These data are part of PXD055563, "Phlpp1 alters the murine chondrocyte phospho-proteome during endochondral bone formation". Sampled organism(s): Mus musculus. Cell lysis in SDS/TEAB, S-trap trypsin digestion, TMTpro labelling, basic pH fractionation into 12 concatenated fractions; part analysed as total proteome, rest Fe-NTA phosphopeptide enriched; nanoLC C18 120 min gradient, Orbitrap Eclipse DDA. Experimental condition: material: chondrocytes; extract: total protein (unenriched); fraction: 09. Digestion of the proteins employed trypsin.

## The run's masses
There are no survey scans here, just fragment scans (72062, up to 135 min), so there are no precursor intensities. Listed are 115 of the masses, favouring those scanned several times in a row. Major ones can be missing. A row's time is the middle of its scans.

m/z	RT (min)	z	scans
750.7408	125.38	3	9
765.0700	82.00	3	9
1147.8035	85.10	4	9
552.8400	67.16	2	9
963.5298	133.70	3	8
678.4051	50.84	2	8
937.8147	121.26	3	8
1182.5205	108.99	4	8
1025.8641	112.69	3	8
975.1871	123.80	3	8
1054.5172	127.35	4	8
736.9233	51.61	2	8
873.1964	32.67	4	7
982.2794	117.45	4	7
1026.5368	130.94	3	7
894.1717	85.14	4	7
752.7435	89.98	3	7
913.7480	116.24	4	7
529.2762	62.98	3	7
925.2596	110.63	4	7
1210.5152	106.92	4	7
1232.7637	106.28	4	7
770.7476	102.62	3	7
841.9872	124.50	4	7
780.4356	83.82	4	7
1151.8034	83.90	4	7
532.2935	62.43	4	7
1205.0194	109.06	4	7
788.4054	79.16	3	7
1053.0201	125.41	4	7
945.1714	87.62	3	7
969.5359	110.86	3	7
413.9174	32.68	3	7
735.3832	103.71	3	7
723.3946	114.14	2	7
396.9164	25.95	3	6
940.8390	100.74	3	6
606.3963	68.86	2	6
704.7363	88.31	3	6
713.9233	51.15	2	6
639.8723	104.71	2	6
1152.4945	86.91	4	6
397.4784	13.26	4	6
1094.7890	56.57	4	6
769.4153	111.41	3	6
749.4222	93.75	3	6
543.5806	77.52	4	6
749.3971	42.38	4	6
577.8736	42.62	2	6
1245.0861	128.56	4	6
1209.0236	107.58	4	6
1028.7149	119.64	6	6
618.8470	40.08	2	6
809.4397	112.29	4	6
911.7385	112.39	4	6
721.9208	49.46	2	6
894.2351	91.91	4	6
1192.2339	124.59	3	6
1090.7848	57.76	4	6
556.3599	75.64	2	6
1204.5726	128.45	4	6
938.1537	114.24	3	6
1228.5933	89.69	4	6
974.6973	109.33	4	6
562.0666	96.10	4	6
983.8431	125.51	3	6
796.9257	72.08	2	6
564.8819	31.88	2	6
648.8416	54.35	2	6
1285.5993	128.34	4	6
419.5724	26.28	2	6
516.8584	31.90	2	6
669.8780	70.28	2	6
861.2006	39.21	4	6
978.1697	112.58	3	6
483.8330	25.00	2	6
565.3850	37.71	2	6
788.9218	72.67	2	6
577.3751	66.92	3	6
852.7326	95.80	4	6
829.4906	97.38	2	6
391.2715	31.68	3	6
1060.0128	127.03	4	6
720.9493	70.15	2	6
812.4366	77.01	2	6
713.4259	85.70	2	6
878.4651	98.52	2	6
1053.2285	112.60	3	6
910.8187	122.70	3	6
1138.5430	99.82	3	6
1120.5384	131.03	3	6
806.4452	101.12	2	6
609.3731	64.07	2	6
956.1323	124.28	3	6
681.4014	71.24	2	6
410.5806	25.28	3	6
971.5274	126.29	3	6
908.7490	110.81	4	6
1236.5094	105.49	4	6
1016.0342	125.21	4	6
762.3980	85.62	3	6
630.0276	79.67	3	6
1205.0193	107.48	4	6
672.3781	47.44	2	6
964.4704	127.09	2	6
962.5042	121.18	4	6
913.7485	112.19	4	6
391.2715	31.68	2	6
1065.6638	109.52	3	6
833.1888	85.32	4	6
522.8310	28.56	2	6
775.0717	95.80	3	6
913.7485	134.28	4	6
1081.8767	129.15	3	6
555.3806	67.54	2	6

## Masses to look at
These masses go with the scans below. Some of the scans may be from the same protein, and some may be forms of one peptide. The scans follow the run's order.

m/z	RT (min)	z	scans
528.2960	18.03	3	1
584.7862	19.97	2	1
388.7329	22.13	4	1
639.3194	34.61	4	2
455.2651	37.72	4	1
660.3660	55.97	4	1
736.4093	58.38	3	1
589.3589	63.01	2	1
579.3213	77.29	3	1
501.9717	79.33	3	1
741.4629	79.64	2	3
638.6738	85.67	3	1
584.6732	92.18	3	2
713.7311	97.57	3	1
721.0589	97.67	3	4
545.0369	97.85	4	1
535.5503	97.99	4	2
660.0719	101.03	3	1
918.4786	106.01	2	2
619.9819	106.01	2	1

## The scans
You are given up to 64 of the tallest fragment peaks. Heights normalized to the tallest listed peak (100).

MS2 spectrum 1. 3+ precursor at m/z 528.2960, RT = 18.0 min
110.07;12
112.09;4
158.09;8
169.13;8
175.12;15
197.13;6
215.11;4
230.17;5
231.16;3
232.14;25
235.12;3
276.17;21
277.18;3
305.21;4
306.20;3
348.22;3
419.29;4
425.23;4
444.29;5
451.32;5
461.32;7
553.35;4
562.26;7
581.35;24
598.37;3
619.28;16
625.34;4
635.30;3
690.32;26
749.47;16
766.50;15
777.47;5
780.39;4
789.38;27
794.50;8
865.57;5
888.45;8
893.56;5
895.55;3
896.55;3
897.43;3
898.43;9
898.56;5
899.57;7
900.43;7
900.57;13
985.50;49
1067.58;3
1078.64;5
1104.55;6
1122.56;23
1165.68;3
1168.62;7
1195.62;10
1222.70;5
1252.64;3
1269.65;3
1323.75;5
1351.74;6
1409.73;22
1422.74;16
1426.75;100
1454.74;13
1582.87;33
Peak assignments: 175.12 (y1 +R) | 232.14 (y2 +G) | 562.26 (y6) | 619.28 (y7 +G) | 690.32 (y8 +A) | 789.38 (y9 +V) | 888.45 (y10 +V) | 985.50 (y11 +P) | 1122.56 (y12 +H) | 461.32 (b1 +[TMTpro]-R) | 231.16 (b1 2+) | 598.37 (b2 +H) | 348.22 (b3 2+ +P) | 794.50 (b4 +V) | 893.56 (b5 +V) | 1078.64 (b8 +AGG) | 1165.68 (b9 +S) | 1222.70 (b10 +G) | 1351.74 (b11 +E) | 158.09 (y1-NH3) | 215.11 (y2-NH3) | 1104.55 (y12-H2O) | 581.35 (b2-NH3) | 777.47 (b4-NH3) | 766.50 (a4) | 865.57 (a5) | 1323.75 (a11) | 1582.87 (prec) | 169.13 (int. PV-CO) | 197.13 (int. PV) | 235.12 (int. HP) | 110.07 (imm(H)) | 112.09 (imm(R-NH3)) | 305.21 (cleaved tag)
Sequences that fit: {"[TMTpro]-RHPVVAGGSGEGR": "confident"}
Source protein: La-related protein 1 (Larp1, Q6ZQ58)

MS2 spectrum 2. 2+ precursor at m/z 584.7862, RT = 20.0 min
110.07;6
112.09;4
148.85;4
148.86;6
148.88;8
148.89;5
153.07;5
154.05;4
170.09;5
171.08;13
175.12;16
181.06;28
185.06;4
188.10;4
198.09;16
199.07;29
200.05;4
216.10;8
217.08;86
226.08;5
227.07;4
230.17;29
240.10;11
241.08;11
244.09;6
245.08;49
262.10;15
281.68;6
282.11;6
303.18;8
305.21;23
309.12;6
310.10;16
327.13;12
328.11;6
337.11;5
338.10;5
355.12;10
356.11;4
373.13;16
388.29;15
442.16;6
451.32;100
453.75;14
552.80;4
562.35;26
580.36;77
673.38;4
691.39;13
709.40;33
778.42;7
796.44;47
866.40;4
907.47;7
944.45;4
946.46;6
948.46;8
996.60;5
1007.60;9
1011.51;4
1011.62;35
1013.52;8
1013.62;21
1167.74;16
Peak assignments: 451.32 (y1 +K[TMTpro]) | 580.36 (y2 +E) | 709.40 (y3 +E) | 796.44 (y4 +S) | 245.08 (b2 +DE) | 373.13 (b3 +Q) | 562.35 (y2-H2O) | 691.39 (y3-H2O) | 778.42 (y4-H2O) | 907.47 (y5-NH3) | 453.75 (y5-H2O 2+) | 227.07 (b2-H2O) | 355.12 (b3-H2O) | 356.11 (b3-NH3) | 442.16 (b4-H2O) | 217.08 (a2) | 188.10 (int. QS-CO) | 198.09 (int. QS-H2O) | 216.10 (int. QS) | 305.21 (cleaved tag)
Sequences that fit: {"DEQSEEK[TMTpro]": "confident"}
Source protein: Myosin-9 (Myh9, Q8VDD5)

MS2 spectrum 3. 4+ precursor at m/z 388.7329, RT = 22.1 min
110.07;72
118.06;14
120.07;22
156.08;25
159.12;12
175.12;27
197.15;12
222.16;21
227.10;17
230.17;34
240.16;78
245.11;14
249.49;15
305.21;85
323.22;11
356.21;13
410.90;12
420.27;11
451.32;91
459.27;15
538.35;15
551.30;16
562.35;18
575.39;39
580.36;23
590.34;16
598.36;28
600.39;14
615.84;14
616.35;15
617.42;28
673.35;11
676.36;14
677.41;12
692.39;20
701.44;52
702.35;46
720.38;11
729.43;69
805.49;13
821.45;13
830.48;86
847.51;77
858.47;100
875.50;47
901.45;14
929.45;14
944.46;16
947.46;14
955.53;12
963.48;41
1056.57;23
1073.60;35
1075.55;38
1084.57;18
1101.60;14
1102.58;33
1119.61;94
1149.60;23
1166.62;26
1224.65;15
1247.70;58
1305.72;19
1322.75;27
Peak assignments: 451.32 (y1 +K[TMTpro]) | 580.36 (y2 +E) | 677.41 (y3 +P) | 617.42 (b2 +[TMTpro]-RR) | 249.49 (b3 3+ +E) | 875.50 (b4 +E) | 1101.60 (b6 +PE) | 551.30 (b6 2+) | 562.35 (y2-H2O) | 600.39 (b2-NH3) | 729.43 (b3-NH3) | 858.47 (b4-NH3) | 955.53 (b5-NH3) | 1084.57 (b6-NH3) | 847.51 (a4) | 1073.60 (a6) | 305.21 (cleaved tag)
Sequences that fit: {"[TMTpro]-RREEPEK[TMTpro]": "confident"}
Source protein: La-related protein 1 (Larp1, Q6ZQ58)

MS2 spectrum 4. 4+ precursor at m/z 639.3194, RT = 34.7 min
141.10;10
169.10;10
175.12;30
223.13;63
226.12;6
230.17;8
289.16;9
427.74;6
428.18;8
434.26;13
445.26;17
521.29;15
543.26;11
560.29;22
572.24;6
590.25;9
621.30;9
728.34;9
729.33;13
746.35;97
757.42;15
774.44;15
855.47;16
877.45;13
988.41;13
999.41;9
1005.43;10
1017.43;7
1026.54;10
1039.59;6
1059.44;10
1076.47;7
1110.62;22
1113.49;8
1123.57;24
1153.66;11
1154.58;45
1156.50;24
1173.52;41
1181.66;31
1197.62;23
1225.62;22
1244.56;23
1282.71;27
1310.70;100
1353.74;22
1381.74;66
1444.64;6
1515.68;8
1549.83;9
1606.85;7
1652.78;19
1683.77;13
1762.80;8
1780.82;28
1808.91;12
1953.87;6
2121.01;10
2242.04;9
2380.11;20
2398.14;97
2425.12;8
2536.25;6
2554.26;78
Peak assignments: 175.12 (y1 +R) | 445.26 (y4 +GGR) | 223.13 (y4 2+) | 560.29 (y5 +D) | 746.35 (y7 +GE) | 1005.43 (y10 +GSD) | 1076.47 (y11 +A) | 1173.52 (y12 +P) | 1244.56 (y13 +A) | 1444.64 (y15 +AE) | 1515.68 (y16 +A) | 1683.77 (y18 +PA) | 1780.82 (y19 +P) | 2121.01 (y22 +SPR) | 434.26 (b1 +[TMTpro]-E) | 521.29 (b2 +S) | 774.44 (b4 +PR) | 1039.59 (b7 +PPA) | 1110.62 (b8 +A) | 1181.66 (b9 +A) | 1310.70 (b10 +E) | 1381.74 (b11 +A) | 1549.83 (b13 +PA) | 1606.85 (b14 +G) | 1808.91 (b16 +SD) | 543.26 (y5-NH3) | 728.34 (y7-H2O) | 729.33 (y7-NH3) | 988.41 (y10-NH3) | 1059.44 (y11-NH3) | 1156.50 (y12-NH3) | 1762.80 (y19-H2O) | 757.42 (b4-NH3) | 427.74 (b5-NH3 2+) | 1153.66 (a9) | 1282.71 (a10) | 1353.74 (a11) | 2554.26 (prec) | 141.10 (int. PA-CO) | 169.10 (int. PA) | 226.12 (int. PAG) | 428.18 (int. PAGSD)
Sequences that fit: {"[TMTpro]-ESPRPPAAAEAPAGSDGEDGGRR": "confident"}
Source protein: La-related protein 1 (Larp1, Q6ZQ58)

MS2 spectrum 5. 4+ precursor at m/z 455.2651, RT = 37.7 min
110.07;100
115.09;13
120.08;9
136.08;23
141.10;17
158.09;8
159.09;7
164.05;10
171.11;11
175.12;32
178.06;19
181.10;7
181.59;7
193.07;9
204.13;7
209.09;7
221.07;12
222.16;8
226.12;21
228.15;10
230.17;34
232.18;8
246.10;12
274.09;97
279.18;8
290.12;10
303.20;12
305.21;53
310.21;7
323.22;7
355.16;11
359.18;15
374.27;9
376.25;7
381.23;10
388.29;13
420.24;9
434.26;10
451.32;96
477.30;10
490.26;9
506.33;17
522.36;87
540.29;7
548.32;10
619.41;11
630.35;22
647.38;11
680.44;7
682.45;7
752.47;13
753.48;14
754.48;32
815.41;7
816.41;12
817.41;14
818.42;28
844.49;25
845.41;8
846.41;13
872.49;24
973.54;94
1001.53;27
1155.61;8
Peak assignments: 451.32 (y1 +K[TMTpro]) | 522.36 (y2 +A) | 619.41 (y3 +P) | 310.21 (y3 2+) | 434.26 (b1 +[TMTpro]-E) | 647.38 (b3 +GR) | 872.49 (b5 +PQ) | 1001.53 (b6 +E) | 630.35 (b3-NH3) | 844.49 (a5) | 973.54 (a6) | 355.16 (int. PQE) | 305.21 (cleaved tag)
Sequences that fit: {"[TMTpro]-EGRPQEPTPAK[TMTpro]": "confident"}
Source protein: Serine/arginine repetitive matrix protein 2 (Srrm2, Q8BTI8)

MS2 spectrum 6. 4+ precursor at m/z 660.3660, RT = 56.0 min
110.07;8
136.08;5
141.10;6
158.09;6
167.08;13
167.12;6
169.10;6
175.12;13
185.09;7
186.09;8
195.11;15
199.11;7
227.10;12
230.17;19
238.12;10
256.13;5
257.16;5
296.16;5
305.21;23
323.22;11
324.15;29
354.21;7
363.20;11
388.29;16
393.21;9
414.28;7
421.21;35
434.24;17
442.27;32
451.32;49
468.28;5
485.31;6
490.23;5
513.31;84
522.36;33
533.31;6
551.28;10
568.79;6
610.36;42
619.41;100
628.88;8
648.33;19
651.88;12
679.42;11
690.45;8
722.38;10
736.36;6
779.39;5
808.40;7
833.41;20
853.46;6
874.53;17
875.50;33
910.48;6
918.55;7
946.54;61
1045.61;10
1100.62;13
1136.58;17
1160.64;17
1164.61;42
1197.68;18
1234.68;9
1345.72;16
Peak assignments: 451.32 (y1 +K[TMTpro]) | 522.36 (y2 +A) | 619.41 (y3 +P) | 690.45 (y4 +A) | 874.53 (y6 +PS) | 1100.62 (y8 +PE) | 1197.68 (y9 +P) | 442.27 (b1 +[TMTpro]-H) | 513.31 (b2 +A) | 257.16 (b2 2+) | 610.36 (b3 +P) | 354.21 (b4 2+ +P) | 875.50 (b6 +PA) | 946.54 (b7 +A) | 1045.61 (b8 +V) | 414.28 (a1) | 485.31 (a2) | 918.55 (a7) | 141.10 (int. AP-CO) | 158.09 (int. GQ-CO) | 167.08 (int. PS-H2O) | 167.12 (int. PP-CO) | 169.10 (int. AP) | 185.09 (int. PS) | 186.09 (int. GQ) | 195.11 (int. PP) | 199.11 (int. PE-CO) | 227.10 (int. PE) | 238.12 (int. PSA-H2O) | 256.13 (int. PSA) | 324.15 (int. PPE) | 363.20 (int. APPP) | 421.21 (int. PPPE) | 434.24 (int. PPPAA) | 533.31 (int. PPPAAV) | 110.07 (imm(H)) | 305.21 (cleaved tag)
Sequences that fit: {"[TMTpro]-HAPPPAAVNGQPPPEPSAPAK[TMTpro]": "probable"}
Source protein: La-related protein 1 (Larp1, Q6ZQ58)

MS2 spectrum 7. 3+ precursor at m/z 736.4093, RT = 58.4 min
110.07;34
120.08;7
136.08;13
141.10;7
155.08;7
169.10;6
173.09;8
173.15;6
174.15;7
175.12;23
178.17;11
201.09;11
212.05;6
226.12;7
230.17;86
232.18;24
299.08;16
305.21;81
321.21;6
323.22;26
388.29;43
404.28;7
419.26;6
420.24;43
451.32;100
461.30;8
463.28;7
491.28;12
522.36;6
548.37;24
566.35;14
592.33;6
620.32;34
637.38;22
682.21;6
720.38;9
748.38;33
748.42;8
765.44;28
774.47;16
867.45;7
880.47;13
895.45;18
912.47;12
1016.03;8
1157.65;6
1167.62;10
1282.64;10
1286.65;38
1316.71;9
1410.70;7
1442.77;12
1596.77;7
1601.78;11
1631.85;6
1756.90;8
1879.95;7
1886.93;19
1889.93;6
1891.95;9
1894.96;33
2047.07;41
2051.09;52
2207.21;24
Peak assignments: 451.32 (y1 +K[TMTpro]) | 566.35 (y2 +D) | 637.38 (y3 +A) | 765.44 (y4 +Q) | 880.47 (y5 +D) | 420.24 (b1 +[TMTpro]-N[Deamidated]) | 491.28 (b2 +A) | 620.32 (b3 +E) | 748.38 (b4 +Q) | 895.45 (b5 +F) | 1442.77 (b7 +K[TMTpro]D) | 1756.90 (b10 +QAD) | 748.42 (y4-NH3) | 463.28 (a2) | 592.33 (a3) | 720.38 (a4) | 867.45 (a5) | 2207.21 (prec) | 120.08 (imm(F)) | 305.21 (cleaved tag)
Sequences that fit: {"[TMTpro]-N[Deamidated]AEQFK[TMTpro]DQADK[TMTpro]": "confident"}
Source protein: Myosin-9 (Myh9, Q8VDD5)

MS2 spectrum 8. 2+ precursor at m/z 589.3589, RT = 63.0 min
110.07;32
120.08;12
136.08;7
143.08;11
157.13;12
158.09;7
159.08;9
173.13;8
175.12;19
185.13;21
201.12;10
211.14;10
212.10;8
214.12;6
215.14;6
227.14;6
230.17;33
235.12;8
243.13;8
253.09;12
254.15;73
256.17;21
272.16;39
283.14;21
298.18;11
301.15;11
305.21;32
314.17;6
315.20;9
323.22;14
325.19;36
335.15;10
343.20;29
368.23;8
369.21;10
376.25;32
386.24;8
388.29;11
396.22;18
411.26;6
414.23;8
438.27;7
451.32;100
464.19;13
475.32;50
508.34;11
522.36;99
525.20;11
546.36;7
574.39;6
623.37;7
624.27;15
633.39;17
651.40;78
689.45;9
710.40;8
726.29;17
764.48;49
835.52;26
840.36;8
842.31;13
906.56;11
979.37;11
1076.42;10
Peak assignments: 451.32 (y1 +K[TMTpro]) | 522.36 (y2 +A) | 651.40 (y3 +E) | 764.48 (y4 +L) | 835.52 (y5 +A) | 906.56 (y6 +A) | 159.08 (b2 +AS) | 272.16 (b3 +I) | 343.20 (b4 +A) | 414.23 (b5 +A) | 633.39 (y3-H2O) | 254.15 (b3-H2O) | 325.19 (b4-H2O) | 396.22 (b5-H2O) | 315.20 (a4) | 386.24 (a5) | 143.08 (int. AA) | 157.13 (int. IA-CO) | 173.13 (int. SI-CO) | 185.13 (int. IA) | 201.12 (int. SI) | 215.14 (int. LE-CO) | 243.13 (int. LE) | 256.17 (int. IAA) | 314.17 (int. ALE) | 305.21 (cleaved tag)
Sequences that fit: {"ASIAALEAK[TMTpro]": "confident"}
Source protein: Myosin-9 (Myh9, Q8VDD5)

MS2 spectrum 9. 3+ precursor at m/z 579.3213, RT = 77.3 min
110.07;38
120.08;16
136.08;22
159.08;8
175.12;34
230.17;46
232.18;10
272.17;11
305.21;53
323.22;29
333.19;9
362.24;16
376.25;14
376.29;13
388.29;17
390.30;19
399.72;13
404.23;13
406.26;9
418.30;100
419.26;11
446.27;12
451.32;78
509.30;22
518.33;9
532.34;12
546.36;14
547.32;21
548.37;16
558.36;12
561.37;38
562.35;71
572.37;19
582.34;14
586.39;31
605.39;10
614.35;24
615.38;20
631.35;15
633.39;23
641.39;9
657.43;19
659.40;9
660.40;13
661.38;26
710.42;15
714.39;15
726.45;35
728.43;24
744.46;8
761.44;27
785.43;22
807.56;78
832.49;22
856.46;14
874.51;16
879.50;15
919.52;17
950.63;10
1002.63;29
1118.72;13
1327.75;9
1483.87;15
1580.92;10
Peak assignments: 175.12 (y1 +R) | 333.19 (y3 +SA) | 404.23 (y4 +A) | 631.35 (y6 +NL) | 418.30 (b1 +[TMTpro]-I) | 586.39 (b3 +PA) | 657.43 (b4 +A) | 744.46 (b5 +S) | 714.39 (y7-CH4SO) | 785.43 (y8-CH4SO) | 856.46 (y9-CH4SO) | 726.45 (b5-H2O) | 390.30 (a1) | 305.21 (cleaved tag)
Sequences that fit: {"[TMTpro]-IPAASAAAM[Oxidation]NLASAR selected as M+1": "confident"}
Source protein: Serine/arginine repetitive matrix protein 2 (Srrm2, Q8BTI8)

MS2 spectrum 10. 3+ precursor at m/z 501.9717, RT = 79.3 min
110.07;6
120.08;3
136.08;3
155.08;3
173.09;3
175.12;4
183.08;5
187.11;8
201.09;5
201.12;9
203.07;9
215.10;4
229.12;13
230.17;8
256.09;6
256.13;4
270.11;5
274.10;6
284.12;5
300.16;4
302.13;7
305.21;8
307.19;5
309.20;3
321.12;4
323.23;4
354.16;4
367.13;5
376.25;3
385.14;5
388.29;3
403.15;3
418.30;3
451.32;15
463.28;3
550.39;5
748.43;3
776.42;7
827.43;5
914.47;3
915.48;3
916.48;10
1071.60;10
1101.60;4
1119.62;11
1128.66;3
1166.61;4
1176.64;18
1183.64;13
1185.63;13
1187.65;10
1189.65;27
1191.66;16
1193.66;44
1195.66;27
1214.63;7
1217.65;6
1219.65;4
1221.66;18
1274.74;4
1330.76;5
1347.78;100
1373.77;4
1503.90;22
Peak assignments: none
Sequences that fit: no peptide assigned

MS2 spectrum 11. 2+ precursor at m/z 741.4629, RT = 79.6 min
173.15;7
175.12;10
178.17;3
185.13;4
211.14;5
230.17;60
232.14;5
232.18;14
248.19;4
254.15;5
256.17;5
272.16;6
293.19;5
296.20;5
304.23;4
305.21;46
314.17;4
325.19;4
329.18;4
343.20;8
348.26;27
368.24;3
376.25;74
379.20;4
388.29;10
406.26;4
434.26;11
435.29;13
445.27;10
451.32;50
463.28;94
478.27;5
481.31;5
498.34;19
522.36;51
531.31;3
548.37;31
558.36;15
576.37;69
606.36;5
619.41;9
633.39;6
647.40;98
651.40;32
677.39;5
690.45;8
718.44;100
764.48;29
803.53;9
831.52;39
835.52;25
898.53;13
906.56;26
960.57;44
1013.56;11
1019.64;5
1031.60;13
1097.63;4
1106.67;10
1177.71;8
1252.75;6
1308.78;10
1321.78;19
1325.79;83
Compared with scan 8, the neutral mass is about 304.21 Da heavier. The peaks in common include scan 8's y1, y2, y3, y4, y5 and y6. Shifted by that mass: that scan's b2 to 463.28, b3 to 576.37, b4 to 647.40, b5 to 718.44.
Peak assignments: 451.32 (y1 +K[TMTpro]) | 522.36 (y2 +A) | 651.40 (y3 +E) | 764.48 (y4 +L) | 835.52 (y5 +A) | 906.56 (y6 +A) | 1019.64 (y7 +I) | 1106.67 (y8 +S) | 376.25 (b1 +[TMTpro]-A) | 463.28 (b2 +S) | 576.37 (b3 +I) | 647.40 (b4 +A) | 718.44 (b5 +A) | 831.52 (b6 +L) | 960.57 (b7 +E) | 1031.60 (b8 +A) | 633.39 (y3-H2O) | 445.27 (b2-H2O) | 558.36 (b3-H2O) | 348.26 (a1) | 435.29 (a2) | 548.37 (a3) | 619.41 (a4) | 690.45 (a5) | 803.53 (a6) | 185.13 (int. IA) | 254.15 (int. SIA-H2O) | 256.17 (int. IAA) | 272.16 (int. SIA) | 314.17 (int. ALE) | 343.20 (int. SIAA) | 305.21 (cleaved tag)
Sequences that fit: {"[TMTpro]-ASIAALEAK[TMTpro]": "confident"}
Source protein: Myosin-9 (Myh9, Q8VDD5)

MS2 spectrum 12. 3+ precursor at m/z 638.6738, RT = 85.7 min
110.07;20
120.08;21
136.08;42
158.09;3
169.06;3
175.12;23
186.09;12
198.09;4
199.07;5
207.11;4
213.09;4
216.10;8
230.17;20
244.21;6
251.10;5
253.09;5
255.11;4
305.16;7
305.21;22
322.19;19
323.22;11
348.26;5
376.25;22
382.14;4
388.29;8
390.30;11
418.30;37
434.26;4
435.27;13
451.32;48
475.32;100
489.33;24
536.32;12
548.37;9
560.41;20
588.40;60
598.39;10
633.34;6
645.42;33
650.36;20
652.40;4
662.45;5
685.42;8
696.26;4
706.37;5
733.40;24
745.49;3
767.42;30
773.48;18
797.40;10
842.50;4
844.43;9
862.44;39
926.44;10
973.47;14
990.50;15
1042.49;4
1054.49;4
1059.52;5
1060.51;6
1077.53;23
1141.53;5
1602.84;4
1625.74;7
Peak assignments: 175.12 (y1 +R) | 322.19 (y2 +F) | 435.27 (y3 +L) | 536.32 (y4 +T) | 650.36 (y5 +N) | 797.40 (y6 +M[Oxidation]) | 926.44 (y7 +E) | 1054.49 (y8 +Q) | 1141.53 (y9 +S) | 418.30 (b1 +[TMTpro]-L) | 475.32 (b2 +G) | 588.40 (b3 +I) | 645.42 (b4 +G) | 773.48 (b5 +Q) | 158.09 (y1-NH3) | 305.16 (y2-NH3) | 633.34 (y5-NH3) | 733.40 (y6-CH4SO) | 862.44 (y7-CH4SO) | 990.50 (y8-CH4SO) | 1077.53 (y9-CH4SO) | 842.50 (b6-H2O) | 390.30 (a1) | 560.41 (a3) | 745.49 (a5) | 186.09 (int. GQ) | 198.09 (int. QS-H2O) | 216.10 (int. QS) | 120.08 (imm(F)) | 305.21 (cleaved tag)
Sequences that fit: {"[TMTpro]-LGIGQSQEM[Oxidation]NTLFR": "confident"}
Source protein: La-related protein 1 (Larp1, Q6ZQ58)

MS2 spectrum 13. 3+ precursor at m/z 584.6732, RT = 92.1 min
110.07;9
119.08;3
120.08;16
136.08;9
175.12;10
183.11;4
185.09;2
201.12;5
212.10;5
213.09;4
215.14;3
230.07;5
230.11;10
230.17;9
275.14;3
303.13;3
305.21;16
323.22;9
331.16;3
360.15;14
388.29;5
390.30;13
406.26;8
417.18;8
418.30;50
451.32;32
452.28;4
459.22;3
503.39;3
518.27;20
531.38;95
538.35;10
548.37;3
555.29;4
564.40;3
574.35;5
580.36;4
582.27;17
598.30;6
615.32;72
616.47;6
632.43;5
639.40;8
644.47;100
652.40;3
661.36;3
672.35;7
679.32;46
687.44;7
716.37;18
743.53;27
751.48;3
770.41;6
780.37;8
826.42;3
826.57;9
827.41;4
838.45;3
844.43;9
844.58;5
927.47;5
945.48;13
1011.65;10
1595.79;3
Peak assignments: 175.12 (y1 +R) | 582.27 (y4 +PYM[Oxidation]) | 679.32 (y5 +P) | 780.37 (y6 +T) | 418.30 (b1 +[TMTpro]-I) | 531.38 (b2 +L) | 644.47 (b3 +I) | 743.53 (b4 +V) | 844.58 (b5 +T) | 518.27 (y4-CH4SO) | 615.32 (y5-CH4SO) | 716.37 (y6-CH4SO) | 844.43 (y7-CH4SO) | 945.48 (y8-CH4SO) | 826.57 (b5-H2O) | 390.30 (a1) | 503.39 (a2) | 616.47 (a3) | 183.11 (int. VT-H2O) | 201.12 (int. VT) | 212.10 (int. TQ-H2O) | 230.11 (int. TQ) | 331.16 (int. TQT) | 459.22 (int. TPPY) | 136.08 (imm(Y)) | 305.21 (cleaved tag)
Sequences that fit: {"[TMTpro]-ILIVTQTPPYM[Oxidation]R": "confident"}
Source protein: La-related protein 1 (Larp1, Q6ZQ58)

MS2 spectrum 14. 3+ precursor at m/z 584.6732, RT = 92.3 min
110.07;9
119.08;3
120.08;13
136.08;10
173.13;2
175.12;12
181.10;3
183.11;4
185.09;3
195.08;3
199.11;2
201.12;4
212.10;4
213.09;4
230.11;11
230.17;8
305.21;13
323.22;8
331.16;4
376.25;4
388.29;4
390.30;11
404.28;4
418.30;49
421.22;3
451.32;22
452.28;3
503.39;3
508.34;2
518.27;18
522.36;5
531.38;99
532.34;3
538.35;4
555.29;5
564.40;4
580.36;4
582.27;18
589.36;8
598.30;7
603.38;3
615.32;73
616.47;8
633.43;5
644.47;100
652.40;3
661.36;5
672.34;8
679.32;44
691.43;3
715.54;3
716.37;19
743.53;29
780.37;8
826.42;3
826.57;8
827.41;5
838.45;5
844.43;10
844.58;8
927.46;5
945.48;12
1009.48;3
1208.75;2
The same precursor as scan 13 and at about the same time. Shared peaks include that scan's b2, b3, b4, b5, y1, y4, y5 and y6.
Peak assignments: 175.12 (y1 +R) | 582.27 (y4 +PYM[Oxidation]) | 679.32 (y5 +P) | 780.37 (y6 +T) | 1009.48 (y8 +TQ) | 418.30 (b1 +[TMTpro]-I) | 531.38 (b2 +L) | 644.47 (b3 +I) | 743.53 (b4 +V) | 844.58 (b5 +T) | 421.22 (y3-CH4SO) | 518.27 (y4-CH4SO) | 615.32 (y5-CH4SO) | 716.37 (y6-CH4SO) | 844.43 (y7-CH4SO) | 945.48 (y8-CH4SO) | 826.57 (b5-H2O) | 390.30 (a1) | 503.39 (a2) | 616.47 (a3) | 715.54 (a4) | 173.13 (int. VT-CO) | 181.10 (int. TP-H2O) | 183.11 (int. VT-H2O) | 199.11 (int. TP) | 201.12 (int. VT) | 212.10 (int. TQ-H2O) | 230.11 (int. TQ) | 331.16 (int. TQT) | 136.08 (imm(Y)) | 305.21 (cleaved tag)
Sequences that fit: {"[TMTpro]-ILIVTQTPPYM[Oxidation]R": "confident"}
Source protein: La-related protein 1 (Larp1, Q6ZQ58)

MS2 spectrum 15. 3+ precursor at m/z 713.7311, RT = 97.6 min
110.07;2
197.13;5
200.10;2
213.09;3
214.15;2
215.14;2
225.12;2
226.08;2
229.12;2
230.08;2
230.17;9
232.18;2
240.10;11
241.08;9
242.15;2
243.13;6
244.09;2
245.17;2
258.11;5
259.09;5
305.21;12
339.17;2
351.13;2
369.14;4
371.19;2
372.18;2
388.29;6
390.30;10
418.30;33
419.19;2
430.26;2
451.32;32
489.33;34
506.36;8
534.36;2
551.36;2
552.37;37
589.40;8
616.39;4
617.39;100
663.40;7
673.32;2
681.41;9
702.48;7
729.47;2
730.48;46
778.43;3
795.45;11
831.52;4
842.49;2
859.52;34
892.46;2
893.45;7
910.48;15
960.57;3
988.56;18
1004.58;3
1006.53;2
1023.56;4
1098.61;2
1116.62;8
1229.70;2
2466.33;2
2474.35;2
Peak assignments: 451.32 (y1 +K[TMTpro]) | 552.37 (y2 +T) | 681.41 (y3 +E) | 795.45 (y4 +N) | 910.48 (y5 +D) | 1023.56 (y6 +L) | 418.30 (b1 +[TMTpro]-I) | 489.33 (b2 +A) | 617.39 (b3 +Q) | 730.48 (b4 +L) | 859.52 (b5 +E) | 988.56 (b6 +E) | 1116.62 (b7 +Q) | 1229.70 (b8 +L) | 534.36 (y2-H2O) | 663.40 (y3-H2O) | 778.43 (y4-NH3) | 892.46 (y5-H2O) | 893.45 (y5-NH3) | 1006.53 (y6-NH3) | 842.49 (b5-NH3) | 1098.61 (b7-H2O) | 390.30 (a1) | 589.40 (a3) | 702.48 (a4) | 831.52 (a5) | 960.57 (a6) | 200.10 (int. AQ) | 214.15 (int. QL-CO) | 215.14 (int. LE-CO) | 225.12 (int. LE-H2O) | 226.08 (int. NE-H2O) | 229.12 (int. LD) | 230.08 (int. DN) | 240.10 (int. EQ-H2O) | 241.08 (int. EE-H2O) | 242.15 (int. QL) | 243.13 (int. LE) | 244.09 (int. NE) | 258.11 (int. EQ) | 259.09 (int. EE) | 371.19 (int. QLE) | 372.18 (int. LEE) | 305.21 (cleaved tag)
Sequences that fit: {"[TMTpro]-IAQLEEQLDNETK[TMTpro]": "confident"}
Source protein: Myosin-9 (Myh9, Q8VDD5)

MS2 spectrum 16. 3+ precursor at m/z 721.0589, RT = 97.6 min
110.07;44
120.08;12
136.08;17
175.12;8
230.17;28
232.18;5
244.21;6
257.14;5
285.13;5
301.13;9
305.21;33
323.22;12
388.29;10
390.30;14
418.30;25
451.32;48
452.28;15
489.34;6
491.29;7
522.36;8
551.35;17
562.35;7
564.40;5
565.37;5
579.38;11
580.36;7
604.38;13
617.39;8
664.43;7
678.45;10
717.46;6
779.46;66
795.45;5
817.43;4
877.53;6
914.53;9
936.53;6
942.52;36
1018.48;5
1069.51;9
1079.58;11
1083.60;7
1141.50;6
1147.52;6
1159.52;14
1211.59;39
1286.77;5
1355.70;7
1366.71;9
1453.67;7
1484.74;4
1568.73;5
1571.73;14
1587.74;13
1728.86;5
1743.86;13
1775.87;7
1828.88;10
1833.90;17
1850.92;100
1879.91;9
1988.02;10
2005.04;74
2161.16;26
Peak assignments: none
Sequences that fit: no peptide assigned

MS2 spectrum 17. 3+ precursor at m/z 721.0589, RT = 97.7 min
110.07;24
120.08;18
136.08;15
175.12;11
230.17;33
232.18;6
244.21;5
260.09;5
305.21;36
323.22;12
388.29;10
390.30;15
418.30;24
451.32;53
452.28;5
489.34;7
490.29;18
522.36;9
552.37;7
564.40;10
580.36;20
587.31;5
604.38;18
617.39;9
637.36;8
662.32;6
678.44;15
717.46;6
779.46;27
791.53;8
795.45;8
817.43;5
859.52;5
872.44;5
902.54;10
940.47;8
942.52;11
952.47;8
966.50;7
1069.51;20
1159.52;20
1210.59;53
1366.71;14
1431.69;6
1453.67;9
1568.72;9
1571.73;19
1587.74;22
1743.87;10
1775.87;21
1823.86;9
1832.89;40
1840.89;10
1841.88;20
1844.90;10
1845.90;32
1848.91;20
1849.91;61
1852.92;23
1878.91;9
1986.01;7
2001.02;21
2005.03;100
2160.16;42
Relative to scan 15, the neutral mass is about 21.98 Da heavier. The peaks in common include scan 15's b1, b2, b3, b5, y1, y2 and y4.
Peak assignments: 451.32 (y1 +K[TMTpro]) | 552.37 (y2 +T) | 795.45 (y4 +NE) | 587.31 (y7 2+ +QLD[Cation:Na]) | 1431.69 (y9 +EE) | 1743.87 (y12 +AQL) | 872.44 (y12 2+) | 418.30 (b1 +[TMTpro]-I) | 489.34 (b2 +A) | 617.39 (b3 +Q) | 859.52 (b5 +LE) | 1366.71 (b9) | 390.30 (a1) | 305.21 (cleaved tag)
Sequences that fit: {"[TMTpro]-IAQLEEQLDNETK[TMTpro] + a sodium ion in place of a proton (+21.982 Da) (site open)": "probable"}
Source protein: Myosin-9 (Myh9, Q8VDD5)

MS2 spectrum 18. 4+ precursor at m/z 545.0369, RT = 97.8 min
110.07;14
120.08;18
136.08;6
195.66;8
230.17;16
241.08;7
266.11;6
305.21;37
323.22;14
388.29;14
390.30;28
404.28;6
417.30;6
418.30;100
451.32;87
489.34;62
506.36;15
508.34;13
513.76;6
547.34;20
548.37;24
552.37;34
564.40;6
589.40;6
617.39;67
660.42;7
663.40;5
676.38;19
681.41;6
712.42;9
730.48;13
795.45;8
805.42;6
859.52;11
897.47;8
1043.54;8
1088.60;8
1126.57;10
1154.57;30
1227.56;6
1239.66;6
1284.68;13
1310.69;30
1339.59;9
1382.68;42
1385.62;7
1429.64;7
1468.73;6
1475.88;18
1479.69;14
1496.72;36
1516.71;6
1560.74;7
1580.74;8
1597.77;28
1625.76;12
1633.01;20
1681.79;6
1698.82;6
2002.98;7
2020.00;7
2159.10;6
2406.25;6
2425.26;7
Relative to scan 15, this peptide measures about 37.95 Da heavier. The peaks in common include that scan's b2, b3, b4, b5, y1, y2, y3 and y4. Moved by the same mass: scan 15's b7 to 1154.57.
Peak assignments: 451.32 (y1 +K[TMTpro]) | 552.37 (y2 +T) | 681.41 (y3 +E) | 795.45 (y4 +N) | 1560.74 (y10) | 418.30 (b1 +[TMTpro]-I) | 489.34 (b2 +A) | 617.39 (b3 +Q) | 730.48 (b4 +L) | 859.52 (b5 +E) | 1154.57 (b7 +E[Cation:Ca]Q) | 1382.68 (b9 +LD) | 1496.72 (b10 +N) | 1625.76 (b11 +E) | 663.40 (y3-H2O) | 1429.64 (y9-H2O) | 1479.69 (b10-NH3) | 390.30 (a1) | 589.40 (a3) | 1126.57 (a7) | 1468.73 (a10) | 1597.77 (a11) | 305.21 (cleaved tag)
Sequences that fit: {"[TMTpro]-IAQLEEQLDNETK[TMTpro], carrying a calcium ion in place of two protons (+37.947 Da) at an undetermined site": "probable"}
Source protein: Myosin-9 (Myh9, Q8VDD5)

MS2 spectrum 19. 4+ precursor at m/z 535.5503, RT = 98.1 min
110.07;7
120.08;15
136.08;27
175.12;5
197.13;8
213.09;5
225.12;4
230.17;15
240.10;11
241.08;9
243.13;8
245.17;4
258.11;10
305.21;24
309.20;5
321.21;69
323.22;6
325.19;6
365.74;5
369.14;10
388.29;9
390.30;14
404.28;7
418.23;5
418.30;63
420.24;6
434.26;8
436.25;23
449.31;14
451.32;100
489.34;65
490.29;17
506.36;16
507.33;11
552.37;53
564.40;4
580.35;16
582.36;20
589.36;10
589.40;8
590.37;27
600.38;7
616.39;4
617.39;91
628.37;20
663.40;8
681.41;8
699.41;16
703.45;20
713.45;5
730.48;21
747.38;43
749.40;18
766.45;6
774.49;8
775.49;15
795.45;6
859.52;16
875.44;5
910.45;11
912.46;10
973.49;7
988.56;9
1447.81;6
The same neutral mass as scan 15, in a different charge state. The peaks in common include that scan's b3, b4, b5, b6, y1, y2, y3 and y4.
Peak assignments: 451.32 (y1 +K[TMTpro]) | 552.37 (y2 +T) | 681.41 (y3 +E) | 795.45 (y4 +N) | 418.30 (b1 +[TMTpro]-I) | 489.34 (b2 +A) | 617.39 (b3 +Q) | 730.48 (b4 +L) | 859.52 (b5 +E) | 988.56 (b6 +E) | 663.40 (y3-H2O) | 713.45 (b4-NH3) | 390.30 (a1) | 589.40 (a3) | 225.12 (int. LE-H2O) | 240.10 (int. EQ-H2O) | 243.13 (int. LE) | 258.11 (int. EQ) | 305.21 (cleaved tag)
Sequences that fit: {"[TMTpro]-IAQLEEQLDNETK[TMTpro]": "confident"}
Source protein: Myosin-9 (Myh9, Q8VDD5)

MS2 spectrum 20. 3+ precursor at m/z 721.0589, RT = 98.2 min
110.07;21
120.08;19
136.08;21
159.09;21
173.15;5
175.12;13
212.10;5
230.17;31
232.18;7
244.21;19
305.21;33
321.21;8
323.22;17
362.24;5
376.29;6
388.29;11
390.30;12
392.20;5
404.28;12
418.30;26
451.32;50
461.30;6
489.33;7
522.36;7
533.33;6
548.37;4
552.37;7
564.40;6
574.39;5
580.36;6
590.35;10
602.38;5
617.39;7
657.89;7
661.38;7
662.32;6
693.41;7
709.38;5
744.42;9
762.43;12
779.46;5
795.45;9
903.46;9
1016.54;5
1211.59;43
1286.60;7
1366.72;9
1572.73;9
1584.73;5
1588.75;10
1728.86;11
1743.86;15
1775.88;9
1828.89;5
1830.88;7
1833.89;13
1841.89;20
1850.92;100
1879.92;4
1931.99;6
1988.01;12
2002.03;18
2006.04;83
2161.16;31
The same precursor as scan 17. A modification may sit on another residue here, which would move the fragments between the two sites. Recurring here: scan 17's b1, b2, b3, b9, y1, y2, y4 and y12.
Peak assignments: 451.32 (y1 +K[TMTpro]) | 552.37 (y2 +T) | 795.45 (y4 +NE) | 1743.86 (y12) | 418.30 (b1 +[TMTpro]-I) | 489.33 (b2 +A) | 617.39 (b3 +Q) | 1366.72 (b9) | 390.30 (a1) | 2161.16 (prec) | 305.21 (cleaved tag)
Sequences that fit: {"[TMTpro]-IAQLEEQLDNETK[TMTpro] and a sodium ion in place of a proton (+21.982 Da), position not fixed by the fragments": "probable"}
Source protein: Myosin-9 (Myh9, Q8VDD5)

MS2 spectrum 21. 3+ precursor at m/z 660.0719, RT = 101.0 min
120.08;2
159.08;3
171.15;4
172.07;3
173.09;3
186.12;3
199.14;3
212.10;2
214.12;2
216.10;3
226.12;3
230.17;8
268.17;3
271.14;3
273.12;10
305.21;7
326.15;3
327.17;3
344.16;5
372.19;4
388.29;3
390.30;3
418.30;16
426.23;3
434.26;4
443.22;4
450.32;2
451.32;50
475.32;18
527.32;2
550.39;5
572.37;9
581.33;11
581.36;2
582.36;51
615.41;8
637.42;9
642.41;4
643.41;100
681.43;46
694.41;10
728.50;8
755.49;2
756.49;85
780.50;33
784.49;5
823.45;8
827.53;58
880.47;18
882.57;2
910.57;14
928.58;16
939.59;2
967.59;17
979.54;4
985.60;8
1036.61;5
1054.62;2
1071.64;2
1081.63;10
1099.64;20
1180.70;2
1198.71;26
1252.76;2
Peak assignments: 451.32 (y1 +K[TMTpro]) | 582.36 (y2 +M) | 681.43 (y3 +V) | 780.50 (y4 +V) | 418.30 (b1 +[TMTpro]-L) | 475.32 (b2 +G) | 572.37 (b3 +P) | 643.41 (b4 +A) | 756.49 (b5 +L) | 827.53 (b6 +A) | 928.58 (b7 +T) | 985.60 (b8 +G) | 1099.64 (b9 +N) | 1198.71 (b10 +V) | 910.57 (b7-H2O) | 967.59 (b8-H2O) | 1081.63 (b9-H2O) | 1180.70 (b10-H2O) | 390.30 (a1) | 615.41 (a4) | 728.50 (a5) | 1071.64 (a9) | 159.08 (int. TG) | 171.15 (int. VV-CO) | 172.07 (int. GN) | 173.09 (int. AT) | 186.12 (int. NV-CO) | 199.14 (int. VV) | 214.12 (int. NV) | 226.12 (int. GPA) | 271.14 (int. GNV) | 273.12 (int. TGN) | 344.16 (int. ATGN) | 372.19 (int. TGNV) | 305.21 (cleaved tag)
Sequences that fit: {"[TMTpro]-LGPALATGNVVVMK[TMTpro]": "confident"}
Source protein: Aldehyde dehydrogenase, mitochondrial (Aldh2, P47738)
Probably mixed in: [TMTpro]-EFIEGVSQFSVK[TMTpro] (3+), giving 550.39 (y2) | 581.33 (b2) | 637.42 (y3) | 694.41 (b3) | 784.49 (y4) | 823.45 (b4) | 880.47 (b5) | 979.54 (b6)

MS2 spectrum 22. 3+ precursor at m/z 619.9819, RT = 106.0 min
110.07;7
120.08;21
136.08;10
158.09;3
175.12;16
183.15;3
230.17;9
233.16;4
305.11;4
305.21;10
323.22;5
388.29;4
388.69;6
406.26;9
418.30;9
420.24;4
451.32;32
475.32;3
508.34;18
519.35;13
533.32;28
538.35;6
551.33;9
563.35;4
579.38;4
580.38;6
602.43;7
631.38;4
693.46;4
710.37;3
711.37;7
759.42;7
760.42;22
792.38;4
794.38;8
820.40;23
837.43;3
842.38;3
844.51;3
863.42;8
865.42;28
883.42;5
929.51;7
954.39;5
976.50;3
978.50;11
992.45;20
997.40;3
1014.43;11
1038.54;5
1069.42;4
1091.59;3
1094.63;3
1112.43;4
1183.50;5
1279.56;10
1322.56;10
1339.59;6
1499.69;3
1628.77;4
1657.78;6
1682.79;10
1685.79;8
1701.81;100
Peak assignments: 175.12 (y1 +R) | 820.40 (y6) | 992.45 (y8 +GD) | 1339.59 (y11 +PID[Cation:Na]) | 406.26 (b1 +[TMTpro]-T) | 519.35 (b2 +I) | 1038.54 (b7) | 158.09 (y1-NH3) | 1112.43 (y9-NH3) | 1322.56 (y11-NH3) | 120.08 (imm(F)) | 136.08 (imm(Y)) | 305.21 (cleaved tag)
Sequences that fit: {"[TMTpro]-TIPIDGDFFSYTR with a sodium ion in place of a proton (+21.982 Da); the site is not settled": "possible"}
Source protein: Aldehyde dehydrogenase, mitochondrial (Aldh2, P47738), if the peptide is right

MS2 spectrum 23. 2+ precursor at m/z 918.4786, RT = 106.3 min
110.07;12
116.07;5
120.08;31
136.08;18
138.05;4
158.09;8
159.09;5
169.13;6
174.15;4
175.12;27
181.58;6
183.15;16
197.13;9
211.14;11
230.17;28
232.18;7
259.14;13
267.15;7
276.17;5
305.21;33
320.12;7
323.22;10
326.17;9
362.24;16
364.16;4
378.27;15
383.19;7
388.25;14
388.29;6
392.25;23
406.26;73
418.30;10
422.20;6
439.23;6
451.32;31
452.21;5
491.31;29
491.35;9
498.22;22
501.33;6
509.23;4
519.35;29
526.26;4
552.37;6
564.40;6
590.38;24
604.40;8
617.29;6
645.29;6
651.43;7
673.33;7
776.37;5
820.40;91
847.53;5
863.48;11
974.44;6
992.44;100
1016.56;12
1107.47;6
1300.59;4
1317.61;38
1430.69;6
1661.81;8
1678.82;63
Peak assignments: 175.12 (y1 +R) | 276.17 (y2 +T) | 439.23 (y3 +Y) | 526.26 (y4 +S) | 673.33 (y5 +F) | 820.40 (y6 +F) | 992.44 (y8 +GD) | 1107.47 (y9 +D) | 1317.61 (y11 +PI) | 1430.69 (y12 +I) | 406.26 (b1 +[TMTpro]-T) | 519.35 (b2 +I) | 1016.56 (b7) | 158.09 (y1-NH3) | 259.14 (y2-NH3) | 422.20 (y3-NH3) | 509.23 (y4-NH3) | 974.44 (y8-H2O) | 1300.59 (y11-NH3) | 501.33 (b2-H2O) | 378.27 (a1) | 491.35 (a2) | 183.15 (int. IP-CO) | 211.14 (int. IP) | 320.12 (int. GDF) | 326.17 (int. PID) | 383.19 (int. PIDG) | 498.22 (int. PIDGD) | 645.29 (int. PIDGDF) | 120.08 (imm(F)) | 136.08 (imm(Y)) | 305.21 (cleaved tag)
Sequences that fit: {"[TMTpro]-TIPIDGDFFSYTR": "confident"}
Source protein: Aldehyde dehydrogenase, mitochondrial (Aldh2, P47738)

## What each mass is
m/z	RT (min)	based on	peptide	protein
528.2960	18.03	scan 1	[TMTpro]-RHPVVAGGSGEGR	Larp1
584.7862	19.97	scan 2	DEQSEEK[TMTpro]	Myh9
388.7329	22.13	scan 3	[TMTpro]-RREEPEK[TMTpro]	Larp1
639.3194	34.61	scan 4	[TMTpro]-ESPRPPAAAEAPAGSDGEDGGRR	Larp1
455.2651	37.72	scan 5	[TMTpro]-EGRPQEPTPAK[TMTpro]	Srrm2
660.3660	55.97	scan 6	[TMTpro]-HAPPPAAVNGQPPPEPSAPAK[TMTpro]	Larp1
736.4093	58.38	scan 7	[TMTpro]-N[Deamidated]AEQFK[TMTpro]DQADK[TMTpro]	Myh9
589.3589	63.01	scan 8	ASIAALEAK[TMTpro]	Myh9
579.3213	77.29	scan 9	[TMTpro]-IPAASAAAM[Oxidation]NLASAR selected as M+1	Srrm2
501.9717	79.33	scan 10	unassigned	-
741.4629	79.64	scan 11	[TMTpro]-ASIAALEAK[TMTpro]	Myh9
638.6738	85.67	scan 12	[TMTpro]-LGIGQSQEM[Oxidation]NTLFR	Larp1
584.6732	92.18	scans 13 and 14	[TMTpro]-ILIVTQTPPYM[Oxidation]R	Larp1
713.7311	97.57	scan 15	[TMTpro]-IAQLEEQLDNETK[TMTpro]	Myh9
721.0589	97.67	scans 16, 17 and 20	[TMTpro]-IAQLEEQLDNETK[TMTpro] + a sodium ion in place of a proton (+21.982 Da) (site open)	Myh9
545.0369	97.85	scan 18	[TMTpro]-IAQLEEQLDNETK[TMTpro] with a calcium ion in place of two protons (+37.947 Da) (unlocalised)	Myh9
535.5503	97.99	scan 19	[TMTpro]-IAQLEEQLDNETK[TMTpro]	Myh9
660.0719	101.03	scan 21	[TMTpro]-LGPALATGNVVVMK[TMTpro]	Aldh2
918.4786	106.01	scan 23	[TMTpro]-TIPIDGDFFSYTR	Aldh2
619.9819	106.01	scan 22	[TMTpro]-TIPIDGDFFSYTR and a sodium ion in place of a proton (+21.982 Da), position not fixed by the fragments (only a guess)	Aldh2, if the peptide is right

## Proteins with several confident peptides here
- Scans 1, 3, 4, 6, 12, 13 and 14: 6 peptides of La-related protein 1 (Larp1, Q6ZQ58). These scans cover residues 67-89, 105-125, 451-457, 620-631, 881-894 and 1015-1027 of its 1072 residues.
- Scans 2, 7, 8, 11, 15, 17, 18, 19 and 20: 4 peptides of Myosin-9 (Myh9, Q8VDD5). These scans cover residues 1577-1583, 1807-1828 and 1857-1867 of its 1960 residues.
- Scans 5 and 9: 2 peptides of Serine/arginine repetitive matrix protein 2 (Srrm2, Q8BTI8). These scans cover residues 2184-2198 and 2546-2556 of its 2703 residues.
- Scans 21 and 23: 2 peptides of Aldehyde dehydrogenase, mitochondrial (Aldh2, P47738). These scans cover residues 162-174 and 198-211 of its 519 residues. Scan 22 may belong here too.